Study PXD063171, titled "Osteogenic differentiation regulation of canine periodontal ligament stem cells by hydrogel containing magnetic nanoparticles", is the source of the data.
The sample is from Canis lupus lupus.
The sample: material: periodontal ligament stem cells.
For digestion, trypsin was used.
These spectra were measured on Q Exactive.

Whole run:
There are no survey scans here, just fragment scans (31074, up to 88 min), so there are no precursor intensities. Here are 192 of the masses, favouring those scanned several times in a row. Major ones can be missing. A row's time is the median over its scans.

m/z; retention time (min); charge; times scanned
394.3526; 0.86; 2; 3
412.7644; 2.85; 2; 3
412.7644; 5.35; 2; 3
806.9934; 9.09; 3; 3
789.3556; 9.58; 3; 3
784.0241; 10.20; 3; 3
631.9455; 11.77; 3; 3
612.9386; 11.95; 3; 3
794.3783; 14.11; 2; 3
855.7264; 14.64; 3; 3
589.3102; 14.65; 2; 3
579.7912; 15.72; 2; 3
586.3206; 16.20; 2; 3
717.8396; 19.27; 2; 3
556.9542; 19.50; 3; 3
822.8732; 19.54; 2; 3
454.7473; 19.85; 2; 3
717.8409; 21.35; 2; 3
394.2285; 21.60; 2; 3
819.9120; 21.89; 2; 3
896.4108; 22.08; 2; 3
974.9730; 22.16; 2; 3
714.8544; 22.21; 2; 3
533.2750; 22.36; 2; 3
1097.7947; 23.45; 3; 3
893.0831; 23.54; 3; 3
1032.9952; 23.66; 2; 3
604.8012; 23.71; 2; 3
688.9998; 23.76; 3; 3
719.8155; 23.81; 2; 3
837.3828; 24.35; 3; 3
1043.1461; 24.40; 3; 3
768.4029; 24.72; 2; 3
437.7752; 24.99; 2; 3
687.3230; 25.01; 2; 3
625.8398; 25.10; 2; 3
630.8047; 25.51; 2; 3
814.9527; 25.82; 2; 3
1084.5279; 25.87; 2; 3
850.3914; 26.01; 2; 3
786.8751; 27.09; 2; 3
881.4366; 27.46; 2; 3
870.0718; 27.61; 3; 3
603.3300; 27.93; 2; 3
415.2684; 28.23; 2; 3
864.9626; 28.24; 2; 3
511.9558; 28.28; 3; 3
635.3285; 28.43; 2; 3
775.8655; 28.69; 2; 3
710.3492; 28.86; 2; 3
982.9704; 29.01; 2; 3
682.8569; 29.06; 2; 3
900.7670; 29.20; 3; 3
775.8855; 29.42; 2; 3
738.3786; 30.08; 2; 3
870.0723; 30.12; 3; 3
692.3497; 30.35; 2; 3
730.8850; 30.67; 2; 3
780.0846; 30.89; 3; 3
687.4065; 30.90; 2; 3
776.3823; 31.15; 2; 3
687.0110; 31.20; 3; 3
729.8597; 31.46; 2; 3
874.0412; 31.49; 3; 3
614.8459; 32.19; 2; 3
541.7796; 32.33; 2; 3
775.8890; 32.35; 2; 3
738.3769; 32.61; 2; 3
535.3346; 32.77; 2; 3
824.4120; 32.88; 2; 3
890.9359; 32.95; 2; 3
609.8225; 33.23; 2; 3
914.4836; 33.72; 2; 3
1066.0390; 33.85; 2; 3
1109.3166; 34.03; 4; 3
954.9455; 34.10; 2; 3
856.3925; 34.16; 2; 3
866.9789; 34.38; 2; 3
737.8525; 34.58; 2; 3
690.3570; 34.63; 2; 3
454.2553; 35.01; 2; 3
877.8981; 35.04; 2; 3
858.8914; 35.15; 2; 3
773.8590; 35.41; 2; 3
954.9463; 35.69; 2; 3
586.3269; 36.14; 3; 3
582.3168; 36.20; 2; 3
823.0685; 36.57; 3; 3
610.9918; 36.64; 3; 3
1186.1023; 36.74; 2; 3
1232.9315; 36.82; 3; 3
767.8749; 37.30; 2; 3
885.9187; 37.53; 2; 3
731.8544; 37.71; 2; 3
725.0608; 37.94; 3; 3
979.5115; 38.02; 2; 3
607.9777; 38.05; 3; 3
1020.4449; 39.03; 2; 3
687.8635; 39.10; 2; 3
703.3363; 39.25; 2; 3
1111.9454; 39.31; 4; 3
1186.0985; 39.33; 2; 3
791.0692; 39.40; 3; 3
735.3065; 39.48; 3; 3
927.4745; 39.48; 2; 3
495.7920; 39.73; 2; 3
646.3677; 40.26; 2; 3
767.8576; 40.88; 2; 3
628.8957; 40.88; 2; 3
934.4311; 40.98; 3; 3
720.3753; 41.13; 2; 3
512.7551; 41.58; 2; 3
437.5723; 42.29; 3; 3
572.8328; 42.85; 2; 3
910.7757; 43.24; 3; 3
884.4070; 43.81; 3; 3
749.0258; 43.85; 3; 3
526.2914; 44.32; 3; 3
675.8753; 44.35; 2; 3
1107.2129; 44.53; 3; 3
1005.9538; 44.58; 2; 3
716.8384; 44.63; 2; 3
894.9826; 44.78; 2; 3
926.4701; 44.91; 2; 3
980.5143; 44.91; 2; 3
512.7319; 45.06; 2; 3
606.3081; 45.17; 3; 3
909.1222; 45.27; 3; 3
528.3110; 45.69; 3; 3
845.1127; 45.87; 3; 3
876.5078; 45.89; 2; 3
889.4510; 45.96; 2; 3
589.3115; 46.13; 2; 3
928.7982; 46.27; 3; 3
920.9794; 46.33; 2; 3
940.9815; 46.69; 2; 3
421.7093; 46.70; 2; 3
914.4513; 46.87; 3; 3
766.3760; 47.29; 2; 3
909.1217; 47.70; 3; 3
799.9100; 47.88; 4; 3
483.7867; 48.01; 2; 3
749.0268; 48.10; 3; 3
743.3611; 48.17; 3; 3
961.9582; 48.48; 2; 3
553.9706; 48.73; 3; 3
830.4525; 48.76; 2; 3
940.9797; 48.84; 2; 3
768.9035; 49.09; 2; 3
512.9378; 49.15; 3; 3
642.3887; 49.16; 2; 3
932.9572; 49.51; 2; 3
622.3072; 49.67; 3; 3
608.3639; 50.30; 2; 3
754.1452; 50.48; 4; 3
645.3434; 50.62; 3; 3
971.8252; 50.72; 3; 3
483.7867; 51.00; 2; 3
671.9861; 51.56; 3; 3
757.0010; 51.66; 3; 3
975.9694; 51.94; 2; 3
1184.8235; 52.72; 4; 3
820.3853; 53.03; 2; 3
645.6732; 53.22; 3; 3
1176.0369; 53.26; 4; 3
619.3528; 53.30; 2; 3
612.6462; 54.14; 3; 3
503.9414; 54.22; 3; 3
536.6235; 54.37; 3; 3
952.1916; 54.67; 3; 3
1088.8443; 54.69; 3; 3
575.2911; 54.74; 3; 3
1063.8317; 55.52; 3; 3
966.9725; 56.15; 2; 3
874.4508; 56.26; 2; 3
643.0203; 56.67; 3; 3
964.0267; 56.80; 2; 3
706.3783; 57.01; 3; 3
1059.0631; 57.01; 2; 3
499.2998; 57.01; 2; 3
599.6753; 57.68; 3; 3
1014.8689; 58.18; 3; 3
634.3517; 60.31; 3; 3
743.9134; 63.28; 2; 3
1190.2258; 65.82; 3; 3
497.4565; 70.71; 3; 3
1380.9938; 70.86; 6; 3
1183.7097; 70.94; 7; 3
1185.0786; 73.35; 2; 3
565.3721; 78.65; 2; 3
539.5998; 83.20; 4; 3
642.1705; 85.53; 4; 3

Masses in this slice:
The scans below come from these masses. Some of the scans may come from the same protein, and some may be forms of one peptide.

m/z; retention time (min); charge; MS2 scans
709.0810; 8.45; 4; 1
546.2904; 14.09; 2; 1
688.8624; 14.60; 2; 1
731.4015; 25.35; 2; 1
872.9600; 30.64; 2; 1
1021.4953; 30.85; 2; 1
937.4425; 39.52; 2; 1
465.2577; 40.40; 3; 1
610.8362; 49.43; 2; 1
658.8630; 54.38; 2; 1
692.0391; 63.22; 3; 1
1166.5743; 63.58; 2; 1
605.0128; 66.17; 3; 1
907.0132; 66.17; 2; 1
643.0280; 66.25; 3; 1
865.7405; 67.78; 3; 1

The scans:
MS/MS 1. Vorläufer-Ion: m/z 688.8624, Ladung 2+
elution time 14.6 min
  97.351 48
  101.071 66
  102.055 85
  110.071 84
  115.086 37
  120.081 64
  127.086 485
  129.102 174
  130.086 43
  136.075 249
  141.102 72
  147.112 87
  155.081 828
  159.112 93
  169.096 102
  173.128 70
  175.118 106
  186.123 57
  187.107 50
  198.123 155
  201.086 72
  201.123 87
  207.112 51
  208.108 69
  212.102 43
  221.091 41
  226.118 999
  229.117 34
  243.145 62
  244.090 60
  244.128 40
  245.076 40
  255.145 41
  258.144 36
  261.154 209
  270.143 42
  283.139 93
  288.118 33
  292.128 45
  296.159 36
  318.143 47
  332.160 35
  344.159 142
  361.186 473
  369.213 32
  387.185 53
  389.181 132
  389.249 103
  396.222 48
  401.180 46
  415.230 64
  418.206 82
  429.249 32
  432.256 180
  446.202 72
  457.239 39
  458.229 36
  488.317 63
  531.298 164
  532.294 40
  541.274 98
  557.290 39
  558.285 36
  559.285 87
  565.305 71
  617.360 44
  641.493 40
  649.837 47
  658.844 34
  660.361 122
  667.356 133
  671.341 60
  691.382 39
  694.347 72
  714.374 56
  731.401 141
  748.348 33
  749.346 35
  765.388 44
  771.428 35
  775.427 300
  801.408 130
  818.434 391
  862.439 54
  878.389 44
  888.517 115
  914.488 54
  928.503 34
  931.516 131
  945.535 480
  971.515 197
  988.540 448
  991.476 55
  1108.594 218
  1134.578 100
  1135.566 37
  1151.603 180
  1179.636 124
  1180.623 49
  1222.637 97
Likeliest peptide: unknown

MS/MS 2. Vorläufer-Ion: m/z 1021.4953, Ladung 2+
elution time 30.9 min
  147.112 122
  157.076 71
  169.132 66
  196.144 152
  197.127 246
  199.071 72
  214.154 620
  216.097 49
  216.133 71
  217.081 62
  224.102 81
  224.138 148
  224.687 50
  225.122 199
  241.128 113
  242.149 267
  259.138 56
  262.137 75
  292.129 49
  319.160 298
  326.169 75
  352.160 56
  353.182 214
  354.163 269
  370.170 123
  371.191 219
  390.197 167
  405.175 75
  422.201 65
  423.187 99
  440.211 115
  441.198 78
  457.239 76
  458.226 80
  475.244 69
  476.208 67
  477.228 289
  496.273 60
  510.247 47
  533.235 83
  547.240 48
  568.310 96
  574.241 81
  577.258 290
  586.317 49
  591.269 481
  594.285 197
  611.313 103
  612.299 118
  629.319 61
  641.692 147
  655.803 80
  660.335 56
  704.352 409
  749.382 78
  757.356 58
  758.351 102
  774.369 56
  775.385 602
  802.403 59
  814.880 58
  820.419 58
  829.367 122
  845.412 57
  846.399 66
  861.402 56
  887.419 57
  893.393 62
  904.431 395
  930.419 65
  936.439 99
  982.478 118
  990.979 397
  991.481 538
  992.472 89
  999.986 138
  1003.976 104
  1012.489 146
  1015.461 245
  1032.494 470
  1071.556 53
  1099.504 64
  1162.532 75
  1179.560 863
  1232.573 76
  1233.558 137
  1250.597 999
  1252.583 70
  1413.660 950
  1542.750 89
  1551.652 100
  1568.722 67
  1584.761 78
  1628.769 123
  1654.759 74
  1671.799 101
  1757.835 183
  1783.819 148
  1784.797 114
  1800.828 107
Likeliest peptide: [Gln->pyro-Glu]-QIEFKYAFQEALNSAGDK [high]
Peaks accounted for: {"1250.597": "y12", "1413.660": "y13", "1179.560": "y11", "775.385": "y8", "591.269": "y6", "1032.494": "y10", "704.352": "y7", "904.431": "y9", "319.160": "y3", "477.228": "y5", "354.163": "b3", "197.127": "a2", "1015.461": "y10-17", "225.122": "b2", "390.197": "y4", "1012.489": "p-18(2+)", "1233.558": "y12-17", "147.112": "y1", "612.299": "b5-17", "1800.828": "y16-17", "611.313": "b5-18", "1671.799": "y15-17", "992.472": "b8-18", "574.241": "y6-17", "1232.573": "y12-18", "326.169": "a3", "1162.532": "y11-17", "262.137": "y2", "405.175": "int FQE", "476.208": "int AFQE", "846.399": "b7-17", "629.319": "b5", "845.412": "b7-18", "216.097": "int SAG"}

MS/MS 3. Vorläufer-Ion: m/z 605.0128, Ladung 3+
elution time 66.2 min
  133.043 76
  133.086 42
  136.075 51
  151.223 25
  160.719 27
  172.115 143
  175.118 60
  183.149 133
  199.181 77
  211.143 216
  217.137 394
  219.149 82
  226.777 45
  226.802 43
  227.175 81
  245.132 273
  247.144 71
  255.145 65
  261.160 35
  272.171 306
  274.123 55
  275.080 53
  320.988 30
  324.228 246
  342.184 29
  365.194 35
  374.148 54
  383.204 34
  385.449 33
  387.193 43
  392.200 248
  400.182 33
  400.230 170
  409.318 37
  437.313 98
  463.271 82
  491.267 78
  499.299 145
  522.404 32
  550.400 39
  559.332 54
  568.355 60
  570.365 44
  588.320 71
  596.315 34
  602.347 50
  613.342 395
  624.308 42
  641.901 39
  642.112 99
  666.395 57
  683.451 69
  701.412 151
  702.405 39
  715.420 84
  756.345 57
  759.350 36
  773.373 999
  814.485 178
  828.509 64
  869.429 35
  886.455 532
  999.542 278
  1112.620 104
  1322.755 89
Likeliest peptide: MLFVPLLLLC[Carbamidomethyl]NVQPR [high]
Peaks accounted for: {"773.373": "y6", "886.455": "y7", "613.342": "y5", "217.137": "a2", "272.171": "y2", "999.542": "y8", "245.132": "b2", "392.200": "b3", "324.228": "int PLL", "211.143": "int PL", "814.485": "b7", "400.230": "y3", "701.412": "b6", "499.299": "y4", "183.149": "int PL-28", "1112.620": "y9", "437.313": "int PLLL", "1322.755": "y11", "219.149": "int FV-28", "463.271": "a4", "227.175": "int LL", "491.267": "b4", "199.181": "int LL-28", "133.043": "C(cam) immonium", "247.144": "int FV", "588.320": "b5", "255.145": "y2-17", "175.118": "y1", "756.345": "y6-17", "274.123": "int LC[Carbamidomethyl]", "374.148": "int C[Carbamidomethyl]NV", "275.080": "int C[Carbamidomethyl]N", "387.193": "y6(2+)", "261.160": "int LF", "869.429": "y7-17", "596.315": "y5-17", "383.204": "y3-17"}

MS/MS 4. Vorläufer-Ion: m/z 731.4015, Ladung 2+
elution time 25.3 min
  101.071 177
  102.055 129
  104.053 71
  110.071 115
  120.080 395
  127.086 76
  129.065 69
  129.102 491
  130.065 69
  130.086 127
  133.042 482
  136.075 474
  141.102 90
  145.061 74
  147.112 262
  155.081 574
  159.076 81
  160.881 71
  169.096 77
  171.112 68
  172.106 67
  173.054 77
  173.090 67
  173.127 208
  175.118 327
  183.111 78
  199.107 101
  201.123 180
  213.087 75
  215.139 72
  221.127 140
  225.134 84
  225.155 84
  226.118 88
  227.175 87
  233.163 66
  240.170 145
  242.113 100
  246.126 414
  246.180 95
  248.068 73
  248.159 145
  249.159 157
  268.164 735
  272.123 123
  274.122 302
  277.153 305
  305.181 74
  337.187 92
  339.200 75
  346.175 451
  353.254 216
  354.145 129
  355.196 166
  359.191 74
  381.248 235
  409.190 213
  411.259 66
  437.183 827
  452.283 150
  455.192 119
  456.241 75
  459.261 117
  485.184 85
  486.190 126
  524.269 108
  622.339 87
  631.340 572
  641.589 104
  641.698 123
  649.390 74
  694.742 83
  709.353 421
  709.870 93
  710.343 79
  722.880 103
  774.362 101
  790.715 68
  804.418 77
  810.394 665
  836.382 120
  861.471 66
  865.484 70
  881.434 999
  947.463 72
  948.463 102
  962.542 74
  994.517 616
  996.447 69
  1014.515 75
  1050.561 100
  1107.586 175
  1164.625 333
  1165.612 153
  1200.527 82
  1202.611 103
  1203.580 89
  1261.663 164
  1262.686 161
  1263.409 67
Likeliest peptide: LSPGLLATGQFETK [high]
Peaks accounted for: {"881.434": "y8", "268.164": "int PGL", "810.394": "y7", "994.517": "y9", "631.340": "y12(2+)", "129.102": "y1-18", "709.353": "y6", "120.080": "F immonium", "1164.625": "y11", "147.112": "y1", "381.248": "int PGLL", "173.127": "a2", "201.123": "b2", "101.071": "Q immonium", "355.196": "b4", "1261.663": "y12", "452.283": "int PGLLA", "248.159": "y2", "102.055": "E immonium", "130.086": "y1-17", "524.269": "y4", "722.880": "p-17(2+)", "242.113": "int SPG", "337.187": "b4-18", "622.339": "y12-18(2+)", "183.111": "b2-18", "359.191": "y3-18"}

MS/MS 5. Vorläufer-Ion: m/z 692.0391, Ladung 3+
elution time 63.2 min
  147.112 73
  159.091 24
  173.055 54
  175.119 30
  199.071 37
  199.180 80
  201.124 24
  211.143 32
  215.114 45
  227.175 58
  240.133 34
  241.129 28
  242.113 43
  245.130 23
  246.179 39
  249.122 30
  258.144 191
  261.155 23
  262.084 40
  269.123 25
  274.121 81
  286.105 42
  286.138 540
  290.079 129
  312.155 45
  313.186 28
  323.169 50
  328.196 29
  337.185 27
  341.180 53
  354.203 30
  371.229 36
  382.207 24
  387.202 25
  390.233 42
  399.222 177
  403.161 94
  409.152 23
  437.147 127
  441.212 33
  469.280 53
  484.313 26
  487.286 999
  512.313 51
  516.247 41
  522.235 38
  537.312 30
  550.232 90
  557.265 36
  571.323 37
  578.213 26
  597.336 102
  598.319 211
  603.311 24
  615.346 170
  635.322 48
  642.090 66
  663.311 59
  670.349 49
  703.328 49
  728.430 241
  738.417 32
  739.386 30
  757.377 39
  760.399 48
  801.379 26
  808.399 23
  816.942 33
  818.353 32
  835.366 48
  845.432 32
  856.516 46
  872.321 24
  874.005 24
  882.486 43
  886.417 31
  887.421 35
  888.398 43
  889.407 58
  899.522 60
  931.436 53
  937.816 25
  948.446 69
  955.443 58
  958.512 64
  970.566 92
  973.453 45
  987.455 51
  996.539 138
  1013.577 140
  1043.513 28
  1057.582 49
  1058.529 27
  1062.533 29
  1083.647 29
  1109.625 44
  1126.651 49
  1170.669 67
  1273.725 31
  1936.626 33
Likeliest peptide: DGIILC[Carbamidomethyl]EFINK[Carbamyl]LQPGSVK [fairly high]
Peaks accounted for: {"487.286": "y5", "286.138": "b3", "728.430": "y7", "598.319": "y6-17", "258.144": "a3", "399.222": "b4", "615.346": "y6", "1013.577": "y9", "996.539": "y9-17", "290.079": "int C[Carbamidomethyl]E", "437.147": "int C[Carbamidomethyl]EF", "597.336": "y6-18", "403.161": "int LC[Carbamidomethyl]E", "550.232": "int LC[Carbamidomethyl]EF", "274.121": "int LC[Carbamidomethyl]", "199.180": "int II-28", "147.112": "y1", "948.446": "b8", "899.522": "y8", "227.175": "int II", "173.055": "b2", "469.280": "y5-18", "341.180": "int PGSV", "512.313": "b5", "1126.651": "y10", "1109.625": "y10-17", "242.113": "int PGS", "390.233": "y4", "516.247": "int ILC[Carbamidomethyl]E", "262.084": "int C[Carbamidomethyl]E-28", "246.179": "y2", "371.229": "a4", "1273.725": "y11", "1043.513": "b9-18", "801.379": "b7", "484.313": "a5", "387.202": "int ILC[Carbamidomethyl]"}

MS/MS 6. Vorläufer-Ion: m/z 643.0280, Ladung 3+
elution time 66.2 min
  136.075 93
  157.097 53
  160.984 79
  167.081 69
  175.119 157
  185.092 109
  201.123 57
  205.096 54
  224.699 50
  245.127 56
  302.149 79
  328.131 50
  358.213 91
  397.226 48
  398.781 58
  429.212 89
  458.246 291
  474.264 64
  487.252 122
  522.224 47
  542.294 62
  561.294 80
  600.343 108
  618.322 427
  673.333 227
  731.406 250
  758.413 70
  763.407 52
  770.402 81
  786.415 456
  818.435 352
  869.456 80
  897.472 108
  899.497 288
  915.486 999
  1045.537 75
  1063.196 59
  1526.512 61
Likeliest peptide: IPFIEWIIPSIGSGLER [high]
Peaks accounted for: {"915.486": "y9", "786.415": "b6", "618.322": "y6", "818.435": "y8", "458.246": "y9(2+)", "899.497": "b7", "731.406": "y7", "673.333": "int PFIEW", "175.119": "y1", "487.252": "int PFIE", "185.092": "int PS", "600.343": "b5", "897.472": "y9-18", "358.213": "b3", "429.212": "int IEW", "561.294": "y5", "167.081": "int PS-18", "474.264": "y4", "542.294": "int IEWI", "201.123": "int SI", "245.127": "int PF", "157.097": "int PS-28"}

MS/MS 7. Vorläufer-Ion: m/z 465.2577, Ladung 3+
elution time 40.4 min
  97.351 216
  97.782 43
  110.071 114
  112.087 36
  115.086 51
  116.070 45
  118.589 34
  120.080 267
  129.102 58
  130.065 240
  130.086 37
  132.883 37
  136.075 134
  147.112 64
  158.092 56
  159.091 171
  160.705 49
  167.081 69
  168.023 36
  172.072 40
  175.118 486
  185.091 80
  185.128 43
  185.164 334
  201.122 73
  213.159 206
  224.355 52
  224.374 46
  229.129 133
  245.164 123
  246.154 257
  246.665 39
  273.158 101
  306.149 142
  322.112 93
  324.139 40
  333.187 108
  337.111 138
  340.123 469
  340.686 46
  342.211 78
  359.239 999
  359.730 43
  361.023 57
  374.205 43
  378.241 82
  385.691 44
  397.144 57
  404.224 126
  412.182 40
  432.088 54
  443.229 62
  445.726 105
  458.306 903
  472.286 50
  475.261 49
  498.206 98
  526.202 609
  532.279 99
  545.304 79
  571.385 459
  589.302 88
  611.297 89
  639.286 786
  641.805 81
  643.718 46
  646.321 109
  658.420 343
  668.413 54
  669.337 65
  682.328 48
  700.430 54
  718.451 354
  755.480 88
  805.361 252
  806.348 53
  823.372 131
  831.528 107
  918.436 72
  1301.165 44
Likeliest peptide: DSHWLPSLVLAR [high]
Peaks accounted for: {"359.239": "y3", "458.306": "y4", "639.286": "b5", "526.202": "b4", "175.118": "y1", "340.123": "b3", "571.385": "y5", "658.420": "y6", "185.164": "int LV-28", "246.154": "y2", "805.361": "b7-18", "213.159": "int LV", "159.091": "W immonium", "229.129": "y2-17", "823.372": "b7", "110.071": "H immonium", "498.206": "a4", "322.112": "b3-18", "755.480": "y7", "378.241": "y7(2+)", "185.091": "int PS", "342.211": "y3-17", "201.122": "int SL", "918.436": "b8-18", "167.081": "int PS-18", "158.092": "y1-17", "185.128": "int LA", "112.087": "R-17 immonium"}

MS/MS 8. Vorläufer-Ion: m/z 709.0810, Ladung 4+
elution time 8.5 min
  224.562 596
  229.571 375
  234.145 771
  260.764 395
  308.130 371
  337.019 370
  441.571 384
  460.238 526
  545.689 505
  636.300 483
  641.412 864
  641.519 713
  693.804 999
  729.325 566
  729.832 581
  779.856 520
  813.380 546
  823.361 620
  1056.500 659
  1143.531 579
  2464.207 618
Likeliest peptide: IKPGASSTEESTSTADGASGSVHDTPESK [fairly high]
Peaks accounted for: {"693.804": "y14(2+)", "234.145": "y2", "1056.500": "y10", "823.361": "y17(2+)", "729.832": "y15(2+) 13C", "1143.531": "y11", "729.325": "y15(2+)", "813.380": "y7", "460.238": "y4", "779.856": "y16(2+)", "636.300": "y13(2+)"}

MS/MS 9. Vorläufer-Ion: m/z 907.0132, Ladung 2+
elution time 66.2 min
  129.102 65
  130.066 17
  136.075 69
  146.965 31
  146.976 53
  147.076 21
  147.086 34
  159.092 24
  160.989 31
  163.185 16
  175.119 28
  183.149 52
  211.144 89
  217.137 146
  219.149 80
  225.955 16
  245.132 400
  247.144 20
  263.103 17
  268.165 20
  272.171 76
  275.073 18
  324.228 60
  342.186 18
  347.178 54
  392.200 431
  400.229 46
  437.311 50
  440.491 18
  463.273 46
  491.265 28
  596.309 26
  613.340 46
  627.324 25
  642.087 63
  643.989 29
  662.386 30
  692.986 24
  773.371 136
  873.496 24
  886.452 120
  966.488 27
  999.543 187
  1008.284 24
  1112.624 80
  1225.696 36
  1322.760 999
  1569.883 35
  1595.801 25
The same neutral mass as scan 3, at another charge and at about the same time. Recurring here: scan 3's y2, y3, y5, y6, y7, y8, y9 and y11.
Likeliest peptide: MLFVPLLLLC[Carbamidomethyl]NVQPR [high]
Peaks accounted for: {"1322.760": "y11", "392.200": "b3", "245.132": "b2", "999.543": "y8", "217.137": "a2", "773.371": "y6", "886.452": "y7", "211.144": "int PL", "219.149": "int FV-28", "1112.624": "y9", "272.171": "y2", "324.228": "int PLL", "183.149": "int PL-28", "437.311": "int PLLL", "400.229": "y3", "463.273": "a4", "613.340": "y5", "1225.696": "y10", "175.119": "y1", "491.265": "b4", "596.309": "y5-17", "247.144": "int FV"}

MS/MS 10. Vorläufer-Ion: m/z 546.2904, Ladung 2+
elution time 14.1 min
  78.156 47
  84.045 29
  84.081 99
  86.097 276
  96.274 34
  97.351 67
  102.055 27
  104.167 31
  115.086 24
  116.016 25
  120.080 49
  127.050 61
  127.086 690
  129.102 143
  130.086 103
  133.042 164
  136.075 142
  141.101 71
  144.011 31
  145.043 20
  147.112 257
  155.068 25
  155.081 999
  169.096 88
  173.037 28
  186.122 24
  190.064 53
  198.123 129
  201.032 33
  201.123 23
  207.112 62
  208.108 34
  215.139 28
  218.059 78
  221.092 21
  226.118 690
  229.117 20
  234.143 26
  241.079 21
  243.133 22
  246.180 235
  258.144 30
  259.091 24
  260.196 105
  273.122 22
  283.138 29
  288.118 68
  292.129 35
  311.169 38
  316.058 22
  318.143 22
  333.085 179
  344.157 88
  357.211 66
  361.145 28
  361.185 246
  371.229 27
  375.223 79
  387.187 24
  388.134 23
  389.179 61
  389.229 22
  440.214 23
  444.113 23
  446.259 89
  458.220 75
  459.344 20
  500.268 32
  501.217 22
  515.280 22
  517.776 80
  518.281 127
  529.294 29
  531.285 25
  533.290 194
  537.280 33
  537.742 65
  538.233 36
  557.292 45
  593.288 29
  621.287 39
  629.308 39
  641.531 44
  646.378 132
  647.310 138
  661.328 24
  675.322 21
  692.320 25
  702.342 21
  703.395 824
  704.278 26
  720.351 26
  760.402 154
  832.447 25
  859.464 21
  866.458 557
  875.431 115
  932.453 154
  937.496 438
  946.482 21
Likeliest peptide: GPAYGLSAEVK [high]
Peaks accounted for: {"155.081": "b2", "703.395": "y7", "127.086": "a2", "226.118": "b3", "866.458": "y8", "937.496": "y9", "86.097": "L/I immonium", "147.112": "y1", "361.185": "a4", "246.180": "y2", "533.290": "y5", "129.102": "y1-18", "136.075": "Y immonium", "646.378": "y6", "198.123": "a3", "130.086": "y1-17", "84.081": "K-17 immonium", "446.259": "y4", "169.096": "int PA", "517.776": "y10(2+)", "375.223": "y3", "141.101": "int PA-28", "288.118": "int SAE", "357.211": "y3-18", "389.179": "b4", "292.129": "int AYG", "208.108": "b3-18", "537.280": "p-18(2+)", "258.144": "y5-18(2+)", "84.045": "E-18 immonium", "102.055": "E immonium", "387.187": "int SAEV", "201.123": "int LS", "515.280": "y5-18", "221.092": "int YG", "229.117": "int EV"}

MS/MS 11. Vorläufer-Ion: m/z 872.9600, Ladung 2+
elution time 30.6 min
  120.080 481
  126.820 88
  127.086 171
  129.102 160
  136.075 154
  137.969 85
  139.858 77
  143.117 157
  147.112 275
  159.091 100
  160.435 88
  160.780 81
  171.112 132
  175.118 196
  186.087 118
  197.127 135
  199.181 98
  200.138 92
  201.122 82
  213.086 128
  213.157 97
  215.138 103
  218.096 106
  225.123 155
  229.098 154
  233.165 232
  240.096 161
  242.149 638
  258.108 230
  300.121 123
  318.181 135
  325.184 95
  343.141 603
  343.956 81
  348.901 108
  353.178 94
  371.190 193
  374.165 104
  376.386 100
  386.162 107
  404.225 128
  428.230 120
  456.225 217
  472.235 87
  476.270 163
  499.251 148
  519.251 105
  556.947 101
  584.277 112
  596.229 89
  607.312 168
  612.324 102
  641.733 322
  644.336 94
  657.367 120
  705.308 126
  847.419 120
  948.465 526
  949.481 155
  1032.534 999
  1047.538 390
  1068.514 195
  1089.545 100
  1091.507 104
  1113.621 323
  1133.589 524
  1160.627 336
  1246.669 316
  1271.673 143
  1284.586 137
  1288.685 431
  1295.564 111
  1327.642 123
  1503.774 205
Likeliest peptide: IQEQLTPSQIMSLEK [high]
Peaks accounted for: {"1032.534": "y9", "242.149": "b2", "1133.589": "y10", "1246.669": "y11", "147.112": "y1", "1503.774": "y13", "371.190": "b3", "607.312": "y5", "476.270": "y4", "129.102": "y1-18", "225.123": "b2-17", "499.251": "b4", "612.324": "b5", "353.178": "b3-18", "472.235": "int EQLT"}

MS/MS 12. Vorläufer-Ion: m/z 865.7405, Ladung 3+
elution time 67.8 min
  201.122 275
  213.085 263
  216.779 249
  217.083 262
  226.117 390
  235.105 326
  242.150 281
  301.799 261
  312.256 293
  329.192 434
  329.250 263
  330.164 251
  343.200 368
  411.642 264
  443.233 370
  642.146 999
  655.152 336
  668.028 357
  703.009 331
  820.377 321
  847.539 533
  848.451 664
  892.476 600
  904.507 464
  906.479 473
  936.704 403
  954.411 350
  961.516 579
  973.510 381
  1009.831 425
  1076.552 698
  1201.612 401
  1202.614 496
Likeliest peptide: unassigned

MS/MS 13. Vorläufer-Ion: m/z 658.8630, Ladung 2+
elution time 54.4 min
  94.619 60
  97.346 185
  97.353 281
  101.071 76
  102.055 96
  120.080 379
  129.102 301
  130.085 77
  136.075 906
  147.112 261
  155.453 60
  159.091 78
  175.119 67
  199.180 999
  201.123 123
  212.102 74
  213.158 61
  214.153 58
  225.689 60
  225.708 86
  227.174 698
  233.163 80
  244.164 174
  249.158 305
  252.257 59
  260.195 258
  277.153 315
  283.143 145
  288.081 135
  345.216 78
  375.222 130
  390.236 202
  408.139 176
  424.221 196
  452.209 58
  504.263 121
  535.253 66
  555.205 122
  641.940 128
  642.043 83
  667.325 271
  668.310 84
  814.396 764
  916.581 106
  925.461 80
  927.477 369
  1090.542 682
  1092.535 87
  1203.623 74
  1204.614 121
Likeliest peptide: ILYLFYEDLK [fairly high]
Peaks accounted for: {"199.180": "a2", "136.075": "Y immonium", "814.396": "y6", "227.174": "b2", "1090.542": "y8", "120.080": "F immonium", "927.477": "y7", "277.153": "int LY", "249.158": "int LY-28", "129.102": "y1-18", "667.325": "y5", "147.112": "y1", "260.195": "y2", "390.236": "b3", "424.221": "int YLF", "408.139": "int YED", "375.222": "y3", "555.205": "int FYED", "504.263": "y4", "102.055": "E immonium", "130.085": "y1-17", "1203.623": "y9"}

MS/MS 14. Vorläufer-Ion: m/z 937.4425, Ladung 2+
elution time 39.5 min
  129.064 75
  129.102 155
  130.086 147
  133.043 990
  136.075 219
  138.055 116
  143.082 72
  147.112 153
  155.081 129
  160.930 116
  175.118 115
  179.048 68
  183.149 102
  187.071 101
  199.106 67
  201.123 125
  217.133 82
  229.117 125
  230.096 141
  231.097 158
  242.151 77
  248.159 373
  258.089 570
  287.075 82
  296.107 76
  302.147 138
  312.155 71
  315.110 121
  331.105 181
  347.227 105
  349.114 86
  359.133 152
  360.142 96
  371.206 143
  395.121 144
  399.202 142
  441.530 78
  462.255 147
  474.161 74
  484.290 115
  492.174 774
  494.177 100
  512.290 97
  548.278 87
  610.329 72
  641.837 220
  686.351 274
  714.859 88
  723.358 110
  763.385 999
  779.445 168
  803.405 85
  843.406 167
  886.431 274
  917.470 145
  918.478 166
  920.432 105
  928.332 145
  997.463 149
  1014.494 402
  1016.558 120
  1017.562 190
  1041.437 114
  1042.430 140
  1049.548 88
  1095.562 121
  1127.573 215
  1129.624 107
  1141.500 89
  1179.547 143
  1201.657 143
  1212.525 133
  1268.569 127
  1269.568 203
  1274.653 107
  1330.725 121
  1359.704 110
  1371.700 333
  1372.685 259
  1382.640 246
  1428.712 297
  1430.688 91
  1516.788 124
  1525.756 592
Likeliest peptide: TSC[Carbamidomethyl]PGPFLQYNFDVTK [high]
Peaks accounted for: {"763.385": "y13(2+)", "133.043": "C(cam) immonium", "1525.756": "y13", "1014.494": "y8", "248.159": "y2", "1371.700": "y11", "1428.712": "y12", "686.351": "y11(2+)", "886.431": "y7", "136.075": "Y immonium", "1127.573": "y9", "331.105": "b3-18", "843.406": "y14(2+)", "129.102": "y1-18", "147.112": "y1", "997.463": "y8-17", "462.255": "y4", "130.086": "y1-17", "399.202": "int PGPF", "302.147": "int GPF", "315.110": "int C[Carbamidomethyl]PG", "723.358": "y6", "1274.653": "y10", "347.227": "y3", "714.859": "y12(2+)", "349.114": "b3"}

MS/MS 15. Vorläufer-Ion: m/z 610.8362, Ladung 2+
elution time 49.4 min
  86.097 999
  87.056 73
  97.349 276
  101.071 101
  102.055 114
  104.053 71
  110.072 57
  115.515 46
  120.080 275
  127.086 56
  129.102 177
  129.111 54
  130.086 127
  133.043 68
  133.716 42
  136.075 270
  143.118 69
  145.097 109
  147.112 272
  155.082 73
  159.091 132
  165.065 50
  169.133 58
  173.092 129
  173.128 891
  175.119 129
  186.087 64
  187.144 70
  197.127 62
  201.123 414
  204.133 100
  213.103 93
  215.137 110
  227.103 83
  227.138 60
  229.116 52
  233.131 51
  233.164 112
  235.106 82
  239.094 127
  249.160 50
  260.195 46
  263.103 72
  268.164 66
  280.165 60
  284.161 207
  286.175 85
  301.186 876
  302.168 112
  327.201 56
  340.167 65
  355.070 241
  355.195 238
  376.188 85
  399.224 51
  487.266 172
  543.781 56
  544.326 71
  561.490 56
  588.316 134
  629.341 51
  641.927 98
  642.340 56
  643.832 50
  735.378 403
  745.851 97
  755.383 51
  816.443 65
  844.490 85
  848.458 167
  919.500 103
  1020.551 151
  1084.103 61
Likeliest peptide: SLTAIFTWPGK [high]
Peaks accounted for: {"86.097": "L/I immonium", "173.128": "a2", "301.186": "y3", "201.123": "b2", "735.378": "y6", "120.080": "F immonium", "147.112": "y1", "355.195": "b4-18", "284.161": "b3-18", "129.102": "y1-18", "487.266": "y4", "848.458": "y7", "1020.551": "y9", "588.316": "y5", "159.091": "W immonium", "173.092": "int TA", "130.086": "y1-17", "302.168": "b3", "215.137": "int LT", "145.097": "int TA-28", "919.500": "y8", "204.133": "y2", "286.175": "int LTA", "155.082": "int PG", "187.144": "int LT-28", "268.164": "int LTA-18", "197.127": "int LT-18", "127.086": "int PG-28"}

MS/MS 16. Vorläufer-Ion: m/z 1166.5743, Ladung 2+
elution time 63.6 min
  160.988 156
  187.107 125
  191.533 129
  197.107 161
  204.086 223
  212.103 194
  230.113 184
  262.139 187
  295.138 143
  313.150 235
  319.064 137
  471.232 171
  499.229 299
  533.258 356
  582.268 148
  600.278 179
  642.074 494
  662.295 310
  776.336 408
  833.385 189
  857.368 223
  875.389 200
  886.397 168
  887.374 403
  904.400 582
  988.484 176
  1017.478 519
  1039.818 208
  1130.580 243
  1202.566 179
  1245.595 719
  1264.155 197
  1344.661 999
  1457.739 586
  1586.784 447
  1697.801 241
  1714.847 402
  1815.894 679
Likeliest peptide: AGTTWTQEIVDLIQNEGDVDK [high]
Peaks accounted for: {"1344.661": "y12", "1245.595": "y11", "1815.894": "y16", "1457.739": "y13", "904.400": "y8", "1017.478": "y9", "1586.784": "y14", "776.336": "y7", "887.374": "y8-17", "1714.847": "y15", "533.258": "y5", "662.295": "y6", "499.229": "b5-18", "313.150": "b4-18", "857.368": "b8-18", "875.389": "b8", "212.103": "b3-18", "262.139": "y2", "230.113": "b3", "600.278": "b6-18", "1202.566": "b11", "886.397": "y8-18"}

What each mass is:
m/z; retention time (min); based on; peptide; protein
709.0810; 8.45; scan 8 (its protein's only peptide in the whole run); IKPGASSTEESTSTADGASGSVHDTPESK; Uncharacterized protein (A0A8C0T300) (rests on one peptide)
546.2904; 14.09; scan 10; GPAYGLSAEVK; CNN1
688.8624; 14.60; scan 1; unlabelled; -
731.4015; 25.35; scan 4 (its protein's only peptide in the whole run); LSPGLLATGQFETK; HK2 (rests on one peptide)
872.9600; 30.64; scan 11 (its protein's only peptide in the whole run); IQEQLTPSQIMSLEK; TFAM (rests on one peptide)
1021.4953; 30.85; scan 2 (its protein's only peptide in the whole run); [Gln->pyro-Glu]-QIEFKYAFQEALNSAGDK; TXN (rests on one peptide)
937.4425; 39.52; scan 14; TSC[Carbamidomethyl]PGPFLQYNFDVTK; ACSS2
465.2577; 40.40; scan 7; DSHWLPSLVLAR; HSP90AB1
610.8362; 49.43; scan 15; SLTAIFTWPGK; HSP90AB1
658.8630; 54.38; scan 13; ILYLFYEDLK; SULT1C4
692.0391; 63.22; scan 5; DGIILC[Carbamidomethyl]EFINK[Carbamyl]LQPGSVK; CNN1
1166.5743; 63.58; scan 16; AGTTWTQEIVDLIQNEGDVDK; SULT1C4
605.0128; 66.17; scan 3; MLFVPLLLLC[Carbamidomethyl]NVQPR; HSP90AB1
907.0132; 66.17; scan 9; MLFVPLLLLC[Carbamidomethyl]NVQPR; HSP90AB1
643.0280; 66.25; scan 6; IPFIEWIIPSIGSGLER; SULT1C4
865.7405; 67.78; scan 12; unlabelled; -

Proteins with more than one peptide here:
- Scans 3, 7, 9 and 15: 3 peptides of Heat shock protein 90 alpha family class B member 1 (HSP90AB1, A0A8C0RFY9). These scans cover residues 669-706 of its 779 residues.
- Scans 5 and 10: 2 peptides of Calponin (CNN1, A0A8C0SQN1). These scans cover residues 9-19 and 56-73 of its 297 residues.
- Scans 6, 13 and 16: 3 peptides of Sulfotransferase (SULT1C4, A0A8C0YZR2). These scans cover residues 56-76, 86-102 and 195-204 of its 303 residues.